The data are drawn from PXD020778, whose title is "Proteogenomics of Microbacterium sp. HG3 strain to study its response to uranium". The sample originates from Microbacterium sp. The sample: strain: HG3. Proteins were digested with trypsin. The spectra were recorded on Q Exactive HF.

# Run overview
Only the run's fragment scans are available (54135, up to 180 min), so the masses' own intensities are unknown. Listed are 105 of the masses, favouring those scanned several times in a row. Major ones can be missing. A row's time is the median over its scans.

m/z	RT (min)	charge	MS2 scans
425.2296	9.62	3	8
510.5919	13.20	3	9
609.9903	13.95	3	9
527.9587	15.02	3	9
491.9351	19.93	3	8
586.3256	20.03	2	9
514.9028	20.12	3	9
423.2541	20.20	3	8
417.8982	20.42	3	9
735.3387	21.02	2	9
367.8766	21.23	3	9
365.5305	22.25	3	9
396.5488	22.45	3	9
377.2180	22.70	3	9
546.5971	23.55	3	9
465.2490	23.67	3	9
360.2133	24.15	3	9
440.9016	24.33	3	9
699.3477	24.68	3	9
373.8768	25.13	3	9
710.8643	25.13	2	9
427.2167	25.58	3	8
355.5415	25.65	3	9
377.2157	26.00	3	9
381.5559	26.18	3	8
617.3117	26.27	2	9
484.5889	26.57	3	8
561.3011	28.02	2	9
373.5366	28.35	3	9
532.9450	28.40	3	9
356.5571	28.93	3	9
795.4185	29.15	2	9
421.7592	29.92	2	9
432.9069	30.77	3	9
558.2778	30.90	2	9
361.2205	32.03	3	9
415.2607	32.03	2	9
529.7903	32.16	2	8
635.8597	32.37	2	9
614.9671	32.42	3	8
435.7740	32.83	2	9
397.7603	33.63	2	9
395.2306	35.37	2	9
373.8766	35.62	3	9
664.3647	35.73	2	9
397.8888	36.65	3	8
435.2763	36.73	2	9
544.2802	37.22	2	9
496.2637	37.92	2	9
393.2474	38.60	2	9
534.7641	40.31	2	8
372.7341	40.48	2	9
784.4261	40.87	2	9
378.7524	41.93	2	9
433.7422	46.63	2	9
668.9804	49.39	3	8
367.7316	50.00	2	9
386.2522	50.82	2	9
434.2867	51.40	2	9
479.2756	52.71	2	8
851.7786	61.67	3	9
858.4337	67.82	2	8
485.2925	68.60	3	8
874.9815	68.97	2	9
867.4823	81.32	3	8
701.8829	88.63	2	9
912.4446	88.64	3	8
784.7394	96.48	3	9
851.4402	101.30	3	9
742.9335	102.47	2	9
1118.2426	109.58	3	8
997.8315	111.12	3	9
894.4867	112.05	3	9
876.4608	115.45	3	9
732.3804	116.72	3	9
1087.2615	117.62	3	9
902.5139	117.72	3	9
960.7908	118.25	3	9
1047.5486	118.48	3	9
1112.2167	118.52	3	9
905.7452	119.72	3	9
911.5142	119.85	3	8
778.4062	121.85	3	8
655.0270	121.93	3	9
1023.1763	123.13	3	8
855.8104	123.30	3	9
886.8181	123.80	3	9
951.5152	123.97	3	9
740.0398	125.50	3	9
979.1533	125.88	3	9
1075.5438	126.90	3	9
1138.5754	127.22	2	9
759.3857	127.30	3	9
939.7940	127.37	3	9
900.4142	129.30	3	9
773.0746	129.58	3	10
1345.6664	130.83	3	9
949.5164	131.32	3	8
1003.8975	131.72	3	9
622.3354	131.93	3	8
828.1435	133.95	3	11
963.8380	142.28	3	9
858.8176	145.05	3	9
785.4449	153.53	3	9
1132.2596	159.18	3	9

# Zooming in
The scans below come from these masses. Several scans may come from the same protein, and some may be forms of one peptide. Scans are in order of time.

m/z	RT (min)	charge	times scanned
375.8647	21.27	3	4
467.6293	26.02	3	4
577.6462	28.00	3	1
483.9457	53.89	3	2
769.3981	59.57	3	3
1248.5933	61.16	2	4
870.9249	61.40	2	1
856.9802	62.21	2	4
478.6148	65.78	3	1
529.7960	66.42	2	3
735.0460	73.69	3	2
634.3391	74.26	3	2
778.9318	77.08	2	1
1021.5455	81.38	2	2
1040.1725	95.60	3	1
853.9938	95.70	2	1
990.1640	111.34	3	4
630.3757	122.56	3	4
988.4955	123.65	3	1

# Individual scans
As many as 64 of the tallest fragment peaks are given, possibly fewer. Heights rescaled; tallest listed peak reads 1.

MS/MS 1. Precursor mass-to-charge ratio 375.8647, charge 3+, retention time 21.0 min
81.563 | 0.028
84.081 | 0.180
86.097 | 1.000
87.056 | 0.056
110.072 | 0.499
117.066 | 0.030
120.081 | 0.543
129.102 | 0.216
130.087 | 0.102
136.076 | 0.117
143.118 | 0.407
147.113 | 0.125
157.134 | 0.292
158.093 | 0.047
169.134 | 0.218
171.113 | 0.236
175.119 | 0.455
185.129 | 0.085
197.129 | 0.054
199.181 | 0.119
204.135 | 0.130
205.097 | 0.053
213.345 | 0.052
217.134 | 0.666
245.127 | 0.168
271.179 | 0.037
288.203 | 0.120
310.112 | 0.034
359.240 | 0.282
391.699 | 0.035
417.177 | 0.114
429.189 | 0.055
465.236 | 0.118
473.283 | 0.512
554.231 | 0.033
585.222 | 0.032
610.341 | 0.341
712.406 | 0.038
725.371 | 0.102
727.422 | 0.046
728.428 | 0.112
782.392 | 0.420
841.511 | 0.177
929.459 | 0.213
Top candidate: VPFGDHNALR - 99%
Fragment ions:
ion	m/z
Imm-L/I	86.097
Imm-N	87.056
Imm-H	110.072
Imm-F	120.081
internal-AL-CO	157.134
y1-NH3	158.093
a2	169.134
y1	175.119
internal-AL	185.129
b2	197.129
internal-FG	205.097
internal-PF-CO	217.134
internal-PF	245.127
y2-NH3	271.179
y2	288.203
y3	359.240
y7²⁺	391.699
internal-PFGD	417.177
y8²⁺	465.236
y4	473.283
y5	610.341
y6	725.371
y7	782.392
y8	929.459

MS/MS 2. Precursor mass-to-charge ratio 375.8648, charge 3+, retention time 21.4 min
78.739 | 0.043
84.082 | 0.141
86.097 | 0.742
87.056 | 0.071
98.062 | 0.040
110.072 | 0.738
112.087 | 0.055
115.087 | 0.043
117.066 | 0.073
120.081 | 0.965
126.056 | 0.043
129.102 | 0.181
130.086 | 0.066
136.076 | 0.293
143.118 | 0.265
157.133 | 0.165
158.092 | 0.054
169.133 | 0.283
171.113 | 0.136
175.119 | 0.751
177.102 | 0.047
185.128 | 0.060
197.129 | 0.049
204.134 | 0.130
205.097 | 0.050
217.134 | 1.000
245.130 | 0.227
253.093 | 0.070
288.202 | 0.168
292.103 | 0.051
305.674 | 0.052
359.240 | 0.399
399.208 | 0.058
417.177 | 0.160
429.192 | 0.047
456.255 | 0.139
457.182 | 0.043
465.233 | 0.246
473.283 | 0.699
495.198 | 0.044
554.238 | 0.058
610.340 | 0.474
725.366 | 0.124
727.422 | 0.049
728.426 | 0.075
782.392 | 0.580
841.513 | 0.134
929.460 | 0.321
Same precursor as scan 1 and at about the same time. Shared peaks include scan 1's y2, y3, y4, y5, y6, y7, y8 and y8²⁺.
Top candidate: VPFGDHNALR - 99%
Fragment ions:
ion	m/z
Imm-L/I	86.097
Imm-N	87.056
Imm-H	110.072
Imm-R-NH3	112.087
Imm-F	120.081
internal-AL-CO	157.133
y1-NH3	158.092
a2	169.133
y1	175.119
internal-FG-CO	177.102
internal-AL	185.128
b2	197.129
internal-FG	205.097
internal-PF-CO	217.134
internal-PF	245.130
internal-DH	253.093
y2	288.202
y5²⁺	305.674
y3	359.240
internal-PFGD	417.177
y4-NH3	456.255
internal-FGDH	457.182
y8²⁺	465.233
y4	473.283
internal-PFGDH	554.238
y5	610.340
y6	725.366
y7	782.392
y8	929.460

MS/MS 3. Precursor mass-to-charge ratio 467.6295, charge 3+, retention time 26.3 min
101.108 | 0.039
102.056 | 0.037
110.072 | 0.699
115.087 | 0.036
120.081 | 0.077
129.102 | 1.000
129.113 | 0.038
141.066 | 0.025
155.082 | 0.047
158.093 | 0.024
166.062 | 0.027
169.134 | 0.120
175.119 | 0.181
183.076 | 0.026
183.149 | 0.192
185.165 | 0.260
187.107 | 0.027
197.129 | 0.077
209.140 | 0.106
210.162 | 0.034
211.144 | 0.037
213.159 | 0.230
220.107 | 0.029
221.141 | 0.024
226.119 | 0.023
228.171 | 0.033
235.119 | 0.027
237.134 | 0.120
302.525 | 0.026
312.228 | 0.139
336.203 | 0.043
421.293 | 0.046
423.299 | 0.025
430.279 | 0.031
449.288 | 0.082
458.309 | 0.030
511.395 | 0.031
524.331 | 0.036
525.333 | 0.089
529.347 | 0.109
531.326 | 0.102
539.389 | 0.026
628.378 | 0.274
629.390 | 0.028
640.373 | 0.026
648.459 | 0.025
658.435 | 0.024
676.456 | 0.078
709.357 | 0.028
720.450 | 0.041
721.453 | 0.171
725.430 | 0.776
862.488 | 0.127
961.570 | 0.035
Top candidate: KVLVVHPPTLAAR - 99%
Fragment ions:
ion	m/z
a1	101.108
Imm-H	110.072
Imm-R	129.113
y1-NH3	158.093
y1	175.119
internal-VL-CO	185.165
internal-VH-CO	209.140
b2-H2O	210.162
b2-NH3	211.144
internal-VL	213.159
b2	228.171
internal-HP	235.119
internal-VH	237.134
internal-VLV	312.228
internal-VVH	336.203
b4-NH3	423.299
y4	430.279
internal-LVVH	449.288
a5	511.395
y5	531.326
b5	539.389
y6	628.378
a6	648.459
b6-H2O	658.435
b6	676.456
y7	725.430
y8	862.488
y9	961.570

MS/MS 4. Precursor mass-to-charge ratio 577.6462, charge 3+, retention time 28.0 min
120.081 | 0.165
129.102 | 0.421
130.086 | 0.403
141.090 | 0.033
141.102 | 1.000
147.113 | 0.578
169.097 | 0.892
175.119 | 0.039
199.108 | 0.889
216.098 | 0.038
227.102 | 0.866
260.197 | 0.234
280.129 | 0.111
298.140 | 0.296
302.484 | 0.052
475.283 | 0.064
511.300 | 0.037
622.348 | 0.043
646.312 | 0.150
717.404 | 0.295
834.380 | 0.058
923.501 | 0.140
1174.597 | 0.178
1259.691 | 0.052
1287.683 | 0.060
Top candidate: APEPEKRPGFFSQIK - 99%
Protein: DUF4191 domain-containing protein (PWF71_07630, A0AAJ5VE38, Microbacterium maritypicum)
Fragment ions:
ion	m/z
Imm-F	120.081
y1-H2O	129.102
y1-NH3	130.086
a2	141.102
y1	147.113
b2	169.097
internal-PE-CO	199.108
internal-SQ	216.098
internal-PE	227.102
y2	260.197
b3-H2O	280.129
b3	298.140
y4	475.283
internal-PEKR	511.300
y12²⁺	717.404
y8	923.501

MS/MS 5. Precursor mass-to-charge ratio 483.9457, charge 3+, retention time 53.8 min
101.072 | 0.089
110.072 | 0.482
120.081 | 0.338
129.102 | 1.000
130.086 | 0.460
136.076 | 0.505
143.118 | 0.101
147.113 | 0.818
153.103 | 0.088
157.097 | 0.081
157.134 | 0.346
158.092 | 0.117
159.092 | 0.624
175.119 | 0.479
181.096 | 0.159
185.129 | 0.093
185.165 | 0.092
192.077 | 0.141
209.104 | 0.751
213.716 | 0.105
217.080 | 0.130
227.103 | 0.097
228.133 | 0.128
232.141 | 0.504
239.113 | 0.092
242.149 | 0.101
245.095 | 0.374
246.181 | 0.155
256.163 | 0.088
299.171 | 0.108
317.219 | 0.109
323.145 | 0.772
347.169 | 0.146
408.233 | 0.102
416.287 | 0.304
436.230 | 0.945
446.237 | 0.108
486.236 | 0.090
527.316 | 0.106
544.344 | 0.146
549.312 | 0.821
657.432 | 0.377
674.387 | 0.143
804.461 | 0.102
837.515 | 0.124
Top candidate: AHNLLPM(+15.99)LQVAVK - 99%
Fragment ions:
ion	m/z
Imm-Q	101.072
Imm-H	110.072
y1-H2O	129.102
y1-NH3	130.086
y1	147.113
b2	209.104
internal-NL	228.133
internal-LQ	242.149
internal-PM(+15.99)	245.095
y2	246.181
internal-QVA	299.171
y3	317.219
b3	323.145
a4	408.233
y4	416.287
b4	436.230
internal-PM(+15.99)LQ	486.236
y5-NH3	527.316
y5	544.344
b5	549.312
y6	657.432
y7	804.461
y8-CH4SO	837.515

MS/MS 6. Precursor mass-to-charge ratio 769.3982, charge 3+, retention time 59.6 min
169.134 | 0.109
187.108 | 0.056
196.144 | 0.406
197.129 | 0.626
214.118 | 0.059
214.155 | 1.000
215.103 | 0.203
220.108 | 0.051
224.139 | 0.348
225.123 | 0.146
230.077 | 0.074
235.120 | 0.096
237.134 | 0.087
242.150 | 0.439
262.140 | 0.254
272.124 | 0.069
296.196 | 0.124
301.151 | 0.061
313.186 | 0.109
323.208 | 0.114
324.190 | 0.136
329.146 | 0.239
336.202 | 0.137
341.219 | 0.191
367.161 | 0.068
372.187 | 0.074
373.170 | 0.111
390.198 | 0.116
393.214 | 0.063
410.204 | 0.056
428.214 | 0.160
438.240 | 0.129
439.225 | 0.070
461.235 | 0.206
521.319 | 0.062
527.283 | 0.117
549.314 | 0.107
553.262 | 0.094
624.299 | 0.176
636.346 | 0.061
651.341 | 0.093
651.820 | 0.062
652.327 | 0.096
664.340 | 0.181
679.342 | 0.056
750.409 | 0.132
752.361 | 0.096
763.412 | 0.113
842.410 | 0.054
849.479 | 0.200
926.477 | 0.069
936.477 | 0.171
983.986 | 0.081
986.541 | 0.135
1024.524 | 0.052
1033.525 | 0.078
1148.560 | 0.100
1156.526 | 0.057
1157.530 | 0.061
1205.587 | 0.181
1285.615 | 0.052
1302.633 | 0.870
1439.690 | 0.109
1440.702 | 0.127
Top candidate: QLVDGGVVVHPGPDALQYAQDK - 99%
Fragment ions:
ion	m/z
internal-VD-CO	187.108
internal-GGV	214.118
a2	214.155
internal-VD	215.103
b2-H2O	224.139
b2-NH3	225.123
internal-DGG	230.077
internal-HP	235.120
internal-VH	237.134
b2	242.150
y2	262.140
internal-VDG	272.124
internal-ALQ	313.186
b3-H2O	323.208
b3-NH3	324.190
internal-VDGG	329.146
internal-VVH	336.202
b3	341.219
internal-PGPD	367.161
y3-H2O	372.187
y3-NH3	373.170
y3	390.198
internal-DALQ	428.214
y4	461.235
b6-NH3	553.262
y5	624.299
b7-H2O	651.341
y12²⁺	651.820
b7-NH3	652.327
b8-H2O	750.409
y6	752.361
b9-H2O	849.479
y8	936.477
b10-H2O	986.541
y10	1148.560
y11	1205.587
y12-NH3	1285.615
y12	1302.633
y13	1439.690
y13 iso1	1440.702

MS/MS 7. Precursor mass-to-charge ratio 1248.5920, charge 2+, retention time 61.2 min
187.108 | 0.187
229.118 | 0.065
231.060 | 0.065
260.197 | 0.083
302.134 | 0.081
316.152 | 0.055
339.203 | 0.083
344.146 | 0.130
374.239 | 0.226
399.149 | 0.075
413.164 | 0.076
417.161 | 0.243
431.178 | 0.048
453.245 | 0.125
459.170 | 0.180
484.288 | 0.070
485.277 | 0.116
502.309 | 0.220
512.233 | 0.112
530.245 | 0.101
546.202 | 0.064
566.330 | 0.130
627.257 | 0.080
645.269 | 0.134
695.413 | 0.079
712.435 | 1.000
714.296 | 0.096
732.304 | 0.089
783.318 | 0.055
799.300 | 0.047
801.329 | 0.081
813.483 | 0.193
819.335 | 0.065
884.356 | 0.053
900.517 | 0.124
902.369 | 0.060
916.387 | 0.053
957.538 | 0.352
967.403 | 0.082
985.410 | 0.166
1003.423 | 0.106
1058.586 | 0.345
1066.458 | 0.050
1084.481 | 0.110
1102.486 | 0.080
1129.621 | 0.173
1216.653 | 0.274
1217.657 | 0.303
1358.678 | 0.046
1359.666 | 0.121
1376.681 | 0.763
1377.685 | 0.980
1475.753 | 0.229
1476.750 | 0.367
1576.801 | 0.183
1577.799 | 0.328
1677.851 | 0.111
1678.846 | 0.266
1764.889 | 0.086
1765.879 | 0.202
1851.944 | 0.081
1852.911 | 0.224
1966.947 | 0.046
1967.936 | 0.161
Top candidate: SVDDLDSSTTVC(+57.02)SATGSTPIQNIK - 99%
Fragment ions:
ion	m/z
b2	187.108
internal-DL	229.118
internal-DD	231.060
y2	260.197
b3	302.134
internal-LDS	316.152
internal-PIQ	339.203
internal-DDL	344.146
y3	374.239
b4-H2O	399.149
b4	417.161
internal-DLDS	431.178
internal-PIQN	453.245
internal-DDLD	459.170
y4-H2O	484.288
y4-NH3	485.277
b5-H2O	512.233
b5	530.245
internal-PIQNI	566.330
b6-H2O	627.257
b6	645.269
y6-NH3	695.413
y6	712.435
b7-H2O	714.296
b7	732.304
b8-H2O	801.329
y7	813.483
b8	819.335
y8	900.517
b9-H2O	902.369
y9	957.538
b10-H2O	1003.423
y10	1058.586
b11-H2O	1102.486
y11	1129.621
y12	1216.653
y12 iso1	1217.657
y13-H2O	1358.678
y13-NH3	1359.666
y13	1376.681
y13 iso1	1377.685
y14	1475.753
y14 iso1	1476.750
y15	1576.801
y15 iso1	1577.799
y16	1677.851
y17	1764.889
y19	1966.947

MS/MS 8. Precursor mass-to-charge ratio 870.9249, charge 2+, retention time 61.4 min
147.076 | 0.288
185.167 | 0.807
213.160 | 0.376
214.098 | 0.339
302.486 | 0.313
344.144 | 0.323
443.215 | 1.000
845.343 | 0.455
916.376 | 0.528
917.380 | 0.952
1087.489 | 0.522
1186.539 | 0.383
Top candidate: LVDDLVAVAGGSHSSGADA - 60%
Fragment ions:
ion	m/z
a2	185.167
b2	213.160
internal-DDL	344.144
b4	443.215
y10	845.343
y11	916.376

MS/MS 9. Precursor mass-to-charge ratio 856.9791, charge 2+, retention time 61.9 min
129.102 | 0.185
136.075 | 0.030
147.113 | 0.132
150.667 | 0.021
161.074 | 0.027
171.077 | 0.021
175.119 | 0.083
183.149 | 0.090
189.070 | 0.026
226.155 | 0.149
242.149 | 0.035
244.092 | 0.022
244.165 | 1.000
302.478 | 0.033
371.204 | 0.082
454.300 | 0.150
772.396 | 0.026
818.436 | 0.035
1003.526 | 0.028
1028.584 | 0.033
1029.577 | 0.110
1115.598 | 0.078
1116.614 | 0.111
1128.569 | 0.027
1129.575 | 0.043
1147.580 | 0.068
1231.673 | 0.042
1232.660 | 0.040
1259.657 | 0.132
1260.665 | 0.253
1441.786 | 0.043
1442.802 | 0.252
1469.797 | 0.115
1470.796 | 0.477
Top candidate: RVDSVSQSLSSLPIPK - 90%
Protein: DUF4191 domain-containing protein (PWF71_07630, A0AAJ5VE38, Microbacterium maritypicum)
Fragment ions:
ion	m/z
y1-H2O	129.102
y1	147.113
y2-H2O	226.155
y2	244.165
b3	371.204
y4	454.300
b7	772.396
b11-H2O	1128.569
a12	1231.673
b12	1259.657
b14	1469.797

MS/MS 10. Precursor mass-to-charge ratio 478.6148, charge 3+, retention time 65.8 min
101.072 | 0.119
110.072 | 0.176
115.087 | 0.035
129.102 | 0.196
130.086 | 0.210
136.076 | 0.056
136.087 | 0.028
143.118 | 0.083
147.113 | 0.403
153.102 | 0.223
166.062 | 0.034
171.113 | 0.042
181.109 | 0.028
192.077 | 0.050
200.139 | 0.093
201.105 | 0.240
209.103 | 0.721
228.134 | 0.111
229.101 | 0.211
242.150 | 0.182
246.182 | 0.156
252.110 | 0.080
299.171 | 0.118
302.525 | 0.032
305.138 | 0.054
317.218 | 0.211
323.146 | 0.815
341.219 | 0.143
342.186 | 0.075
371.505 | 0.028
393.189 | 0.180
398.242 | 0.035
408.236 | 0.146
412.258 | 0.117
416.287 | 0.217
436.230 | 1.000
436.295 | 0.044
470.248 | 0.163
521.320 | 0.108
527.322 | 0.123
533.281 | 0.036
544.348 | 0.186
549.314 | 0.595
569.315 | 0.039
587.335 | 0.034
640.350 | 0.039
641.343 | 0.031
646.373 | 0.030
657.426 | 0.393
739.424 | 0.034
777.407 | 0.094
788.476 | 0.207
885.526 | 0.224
Relative to scan 5, the neutral mass is about 15.99 Da lighter. The peaks in common include scan 5's b4, b5, y1, y2, y3, y4, y5 and y6. Moved by the same mass: scan 5's y7 to 788.476.
Top candidate: AHNLLPMLQVAVK - 99%
Fragment ions:
ion	m/z
Imm-Q	101.072
Imm-H	110.072
y1-H2O	129.102
y1-NH3	130.086
internal-VA-CO	143.118
y1	147.113
internal-VA	171.113
a2	181.109
internal-NL-CO	200.139
internal-PM-CO	201.105
b2	209.103
internal-NL	228.134
internal-PM	229.101
internal-LQ	242.150
y2	246.182
internal-HN	252.110
internal-QVA	299.171
b3-H2O	305.138
y3	317.218
b3	323.146
internal-NLL	341.219
internal-LPM	342.186
internal-QVAV	398.242
a4	408.236
internal-LQVA	412.258
y4	416.287
b4	436.230
a5	521.320
y5-NH3	527.322
y5	544.348
b5	549.314
internal-PMLQV	569.315
internal-PMLQVA	640.350
b6	646.373
y6	657.426
b7	777.407
y7	788.476
y8	885.526

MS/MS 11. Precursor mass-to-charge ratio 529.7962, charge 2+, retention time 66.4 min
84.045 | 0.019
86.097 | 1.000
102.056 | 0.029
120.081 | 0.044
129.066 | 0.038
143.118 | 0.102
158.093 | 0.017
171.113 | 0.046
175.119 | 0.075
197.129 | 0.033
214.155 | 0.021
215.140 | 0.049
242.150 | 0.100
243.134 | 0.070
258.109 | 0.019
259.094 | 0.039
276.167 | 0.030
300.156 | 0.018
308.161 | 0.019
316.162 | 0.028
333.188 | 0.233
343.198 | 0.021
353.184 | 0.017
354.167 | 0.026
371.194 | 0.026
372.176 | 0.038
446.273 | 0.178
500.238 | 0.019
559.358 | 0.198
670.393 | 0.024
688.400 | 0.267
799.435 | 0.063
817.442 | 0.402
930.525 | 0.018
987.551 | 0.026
Top candidate: AGIEELLGTR - 99%
Fragment ions:
ion	m/z
Imm-E-H2O	84.045
Imm-L/I	86.097
Imm-E	102.056
b2	129.066
internal-GI-CO	143.118
y1-NH3	158.093
internal-GI	171.113
y1	175.119
a3	214.155
internal-IE-CO	215.140
b3	242.150
internal-IE	243.134
internal-EE	259.094
y2	276.167
internal-GIE	300.156
y3-NH3	316.162
y3	333.188
a4	343.198
b4-H2O	353.184
internal-IEE-H2O	354.167
b4	371.194
internal-IEE	372.176
y4	446.273
b5	500.238
y5	559.358
y6-H2O	670.393
y6	688.400
y7-H2O	799.435
y7	817.442
y8	930.525
y9	987.551

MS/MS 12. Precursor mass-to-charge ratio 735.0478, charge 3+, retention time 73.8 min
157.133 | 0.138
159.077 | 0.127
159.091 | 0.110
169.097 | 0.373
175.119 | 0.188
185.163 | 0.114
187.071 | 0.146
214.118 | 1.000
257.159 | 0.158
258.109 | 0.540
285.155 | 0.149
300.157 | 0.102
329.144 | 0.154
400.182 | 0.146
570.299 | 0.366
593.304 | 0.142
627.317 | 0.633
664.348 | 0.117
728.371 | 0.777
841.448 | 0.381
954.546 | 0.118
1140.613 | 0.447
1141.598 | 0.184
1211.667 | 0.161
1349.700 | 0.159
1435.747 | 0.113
Top candidate: AAAADPSALSHAWLITGPPGSGR - 99%
Fragment ions:
ion	m/z
internal-SA	159.077
Imm-W	159.091
y1	175.119
internal-AD	187.071
b3	214.118
a4	257.159
internal-AAD	258.109
b4	285.155
internal-AAAD	329.144
b5	400.182
y6	570.299
internal-PSALSH	593.304
y7	627.317
y8	728.371
y9	841.448
y10	954.546
y11	1140.613
y12	1211.667
y14	1435.747

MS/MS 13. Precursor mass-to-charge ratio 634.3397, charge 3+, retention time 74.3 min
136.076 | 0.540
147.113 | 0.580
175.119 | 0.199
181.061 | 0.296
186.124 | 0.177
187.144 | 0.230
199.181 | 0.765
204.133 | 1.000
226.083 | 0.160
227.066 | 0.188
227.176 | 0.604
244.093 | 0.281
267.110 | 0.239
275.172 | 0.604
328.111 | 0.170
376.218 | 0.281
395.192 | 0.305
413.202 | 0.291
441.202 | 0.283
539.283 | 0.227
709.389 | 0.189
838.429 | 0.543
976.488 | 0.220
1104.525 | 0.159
Top candidate: QDTLILLEHEAVYTAGK - 99%
Fragment ions:
ion	m/z
Imm-Y	136.076
y1	147.113
y2-H2O	186.124
internal-LI-CO	199.181
y2	204.133
b2-H2O	226.083
b2-NH3	227.066
internal-LI	227.176
b2	244.093
internal-EH	267.110
y3	275.172
b3-NH3	328.111
y4	376.218
b4-NH3	441.202
y5	539.283
y7	709.389
y8	838.429
y10	1104.525

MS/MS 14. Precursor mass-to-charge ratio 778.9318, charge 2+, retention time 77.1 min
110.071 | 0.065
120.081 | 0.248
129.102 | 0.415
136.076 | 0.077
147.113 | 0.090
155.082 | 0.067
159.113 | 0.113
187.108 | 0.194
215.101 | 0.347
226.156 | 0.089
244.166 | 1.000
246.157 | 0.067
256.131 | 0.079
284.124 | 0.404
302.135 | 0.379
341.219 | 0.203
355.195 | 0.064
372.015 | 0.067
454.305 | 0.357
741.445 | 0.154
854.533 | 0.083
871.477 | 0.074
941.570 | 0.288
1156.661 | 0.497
Relative to scan 9, the neutral mass is about 156.09 Da lighter. Shared peaks include that scan's y1, y2 and y4.
Top candidate: VDSVSQSLSSLPIPK - 99%
Protein: DUF4191 domain-containing protein (PWF71_07630, A0AAJ5VE38, Microbacterium maritypicum)
Fragment ions:
ion	m/z
y1-H2O	129.102
y1	147.113
a2	187.108
b2	215.101
y2-H2O	226.156
y2	244.166
b3-H2O	284.124
b3	302.135
y4	454.305
y7	741.445
y8	854.533
y9	941.570
y11	1156.661

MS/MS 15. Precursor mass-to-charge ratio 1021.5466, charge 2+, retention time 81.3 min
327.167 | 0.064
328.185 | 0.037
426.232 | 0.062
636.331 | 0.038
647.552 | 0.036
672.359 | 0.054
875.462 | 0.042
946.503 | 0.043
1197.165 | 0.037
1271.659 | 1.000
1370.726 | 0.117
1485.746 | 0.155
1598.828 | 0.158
Top candidate: AATTVLDVPVEAGESLGTGVR - 90%
Protein: Arginase family protein (PWF71_10330, A0AAJ5SH97, Microbacterium maritypicum)
Fragment ions:
ion	m/z
b4-H2O	327.167
internal-VLD	328.185
b5-H2O	426.232
y13²⁺	636.331
b7	672.359
y9	875.462
y10	946.503
y13	1271.659
y14	1370.726
y15	1485.746
y16	1598.828

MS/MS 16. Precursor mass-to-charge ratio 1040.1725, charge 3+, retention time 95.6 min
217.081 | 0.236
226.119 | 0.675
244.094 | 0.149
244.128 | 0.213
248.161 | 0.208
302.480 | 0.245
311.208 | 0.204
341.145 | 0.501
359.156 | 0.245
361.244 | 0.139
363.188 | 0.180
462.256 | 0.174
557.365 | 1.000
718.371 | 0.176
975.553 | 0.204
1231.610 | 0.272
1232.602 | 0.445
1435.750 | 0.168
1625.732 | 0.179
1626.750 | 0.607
Top candidate: AATDPAGIELLSAGSHPFAQWYDQQVTDK at M+2 - 50% or AATDPAGIELLSAGSHPFAQ(+0.98)WYDQQVTDK at M+1 - 10%
The extra dalton could be deamidation or an isotope peak.
Fragment ions under the best match:
ion	m/z
b3-H2O	226.119
b3	244.128
b4-H2O	341.145
b4	359.156
y3	363.188
y4	462.256
y6	718.371

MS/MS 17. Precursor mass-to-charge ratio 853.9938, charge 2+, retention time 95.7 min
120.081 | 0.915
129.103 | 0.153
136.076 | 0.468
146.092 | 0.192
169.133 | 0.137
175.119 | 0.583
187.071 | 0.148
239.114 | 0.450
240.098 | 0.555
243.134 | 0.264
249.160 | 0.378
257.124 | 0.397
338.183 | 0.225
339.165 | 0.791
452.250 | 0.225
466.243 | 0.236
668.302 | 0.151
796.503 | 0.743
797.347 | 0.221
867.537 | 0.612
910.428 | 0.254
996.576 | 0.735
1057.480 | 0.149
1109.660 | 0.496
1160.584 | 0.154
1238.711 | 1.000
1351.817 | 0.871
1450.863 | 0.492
Top candidate: QQVIELEAPLAQLVR - 99%
Protein: Fused MFS/spermidine synthase (NMQ05_03875, A0ACD4B8E9, Microbacterium maritypicum)
Fragment ions:
ion	m/z
y1	175.119
b2-H2O	239.114
b2-NH3	240.098
internal-IE	243.134
b2	257.124
b3-H2O	338.183
b3-NH3	339.165
b4-NH3	452.250
y7	796.503
y8	867.537
y9	996.576
y10	1109.660
y11	1238.711
y13	1450.863

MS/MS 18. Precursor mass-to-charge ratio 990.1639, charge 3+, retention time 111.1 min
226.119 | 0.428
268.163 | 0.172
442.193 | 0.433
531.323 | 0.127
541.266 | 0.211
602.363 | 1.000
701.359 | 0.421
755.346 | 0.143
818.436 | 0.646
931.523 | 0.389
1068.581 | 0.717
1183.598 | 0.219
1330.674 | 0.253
Top candidate: VPAGTDVDFGSLTHQLFDHLTDAGVSLR - 90%
Fragment ions:
ion	m/z
internal-PAG	226.119
b3	268.163
internal-PAGTD	442.193
y5	531.323
b6	541.266
y6	602.363
b8	755.346
y8	818.436
y9	931.523
y10	1068.581
y11	1183.598
y12	1330.674

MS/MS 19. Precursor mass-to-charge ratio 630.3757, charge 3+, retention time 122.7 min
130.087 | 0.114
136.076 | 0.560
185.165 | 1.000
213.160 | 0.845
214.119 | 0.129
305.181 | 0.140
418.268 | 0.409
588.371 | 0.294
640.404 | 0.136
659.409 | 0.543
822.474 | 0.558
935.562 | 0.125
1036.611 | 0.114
Top candidate: LVLTAAAAAATLYAGILGTK - 90%
Fragment ions:
ion	m/z
y1-NH3	130.087
Imm-Y	136.076
a2	185.165
b2	213.160
internal-AAA	214.119
y3	305.181
y4	418.268
y6	588.371
b7	640.404
y7	659.409
y8	822.474
y9	935.562
y10	1036.611

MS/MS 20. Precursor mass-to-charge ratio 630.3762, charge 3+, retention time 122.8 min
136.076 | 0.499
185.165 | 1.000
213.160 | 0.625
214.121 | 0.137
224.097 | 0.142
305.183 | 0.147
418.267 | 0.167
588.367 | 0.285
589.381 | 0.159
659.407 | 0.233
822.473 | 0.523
Same precursor as scan 19 and at about the same time. Recurring here: that scan's b2, y3, y4, y6, y7 and y8.
Top candidate: LVLTAAAAAATLYAGILGTK - 90%
Fragment ions:
ion	m/z
Imm-Y	136.076
a2	185.165
b2	213.160
internal-AAA	214.121
y3	305.183
y4	418.267
y6	588.367
y7	659.407
y8	822.473

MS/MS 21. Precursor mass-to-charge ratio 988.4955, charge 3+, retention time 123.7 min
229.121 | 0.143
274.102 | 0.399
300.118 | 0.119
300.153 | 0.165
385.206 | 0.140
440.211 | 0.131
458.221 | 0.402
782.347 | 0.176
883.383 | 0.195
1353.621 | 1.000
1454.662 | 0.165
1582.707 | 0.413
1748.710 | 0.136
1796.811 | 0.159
Top candidate: ASDLALVEALALDVGATPLEMTPEEHDR - 90%
Fragment ions:
ion	m/z
b3	274.102
internal-DLA	300.153
internal-EALA	385.206
b5-H2O	440.211
b5	458.221
y6	782.347
y7	883.383
y11	1353.621
y12	1454.662
y14	1582.707
y16	1796.811

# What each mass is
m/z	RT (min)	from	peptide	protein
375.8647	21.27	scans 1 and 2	VPFGDHNALR	-
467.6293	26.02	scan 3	KVLVVHPPTLAAR	-
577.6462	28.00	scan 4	APEPEKRPGFFSQIK	DUF4191 domain-containing protein (A0AAJ5VE38)
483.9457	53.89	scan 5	AHNLLPM(+15.99)LQVAVK	-
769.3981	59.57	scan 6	QLVDGGVVVHPGPDALQYAQDK	-
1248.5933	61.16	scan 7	SVDDLDSSTTVC(+57.02)SATGSTPIQNIK	-
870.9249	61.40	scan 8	LVDDLVAVAGGSHSSGADA (uncertain)	-
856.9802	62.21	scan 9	RVDSVSQSLSSLPIPK	DUF4191 domain-containing protein (A0AAJ5VE38)
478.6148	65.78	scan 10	AHNLLPMLQVAVK	-
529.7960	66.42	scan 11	AGIEELLGTR	-
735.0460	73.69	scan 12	AAAADPSALSHAWLITGPPGSGR	-
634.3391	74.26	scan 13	QDTLILLEHEAVYTAGK	-
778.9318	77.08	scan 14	VDSVSQSLSSLPIPK	DUF4191 domain-containing protein (A0AAJ5VE38)
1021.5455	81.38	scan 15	AATTVLDVPVEAGESLGTGVR	Arginase family protein (A0AAJ5SH97)
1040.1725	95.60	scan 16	AATDPAGIELLSAGSHPFAQWYDQQVTDK at M+2 (uncertain)	-
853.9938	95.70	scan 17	QQVIELEAPLAQLVR	Fused MFS/spermidine synthase (A0ACD4B8E9)
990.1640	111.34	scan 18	VPAGTDVDFGSLTHQLFDHLTDAGVSLR	-
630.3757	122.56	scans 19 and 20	LVLTAAAAAATLYAGILGTK	-
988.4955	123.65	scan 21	ASDLALVEALALDVGATPLEMTPEEHDR	-

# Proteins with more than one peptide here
- Scans 4, 9 and 14: 3 peptides of DUF4191 domain-containing protein (PWF71_07630, A0AAJ5VE38, Microbacterium maritypicum). These scans cover residues 5-19 and 208-223 of its 236 residues.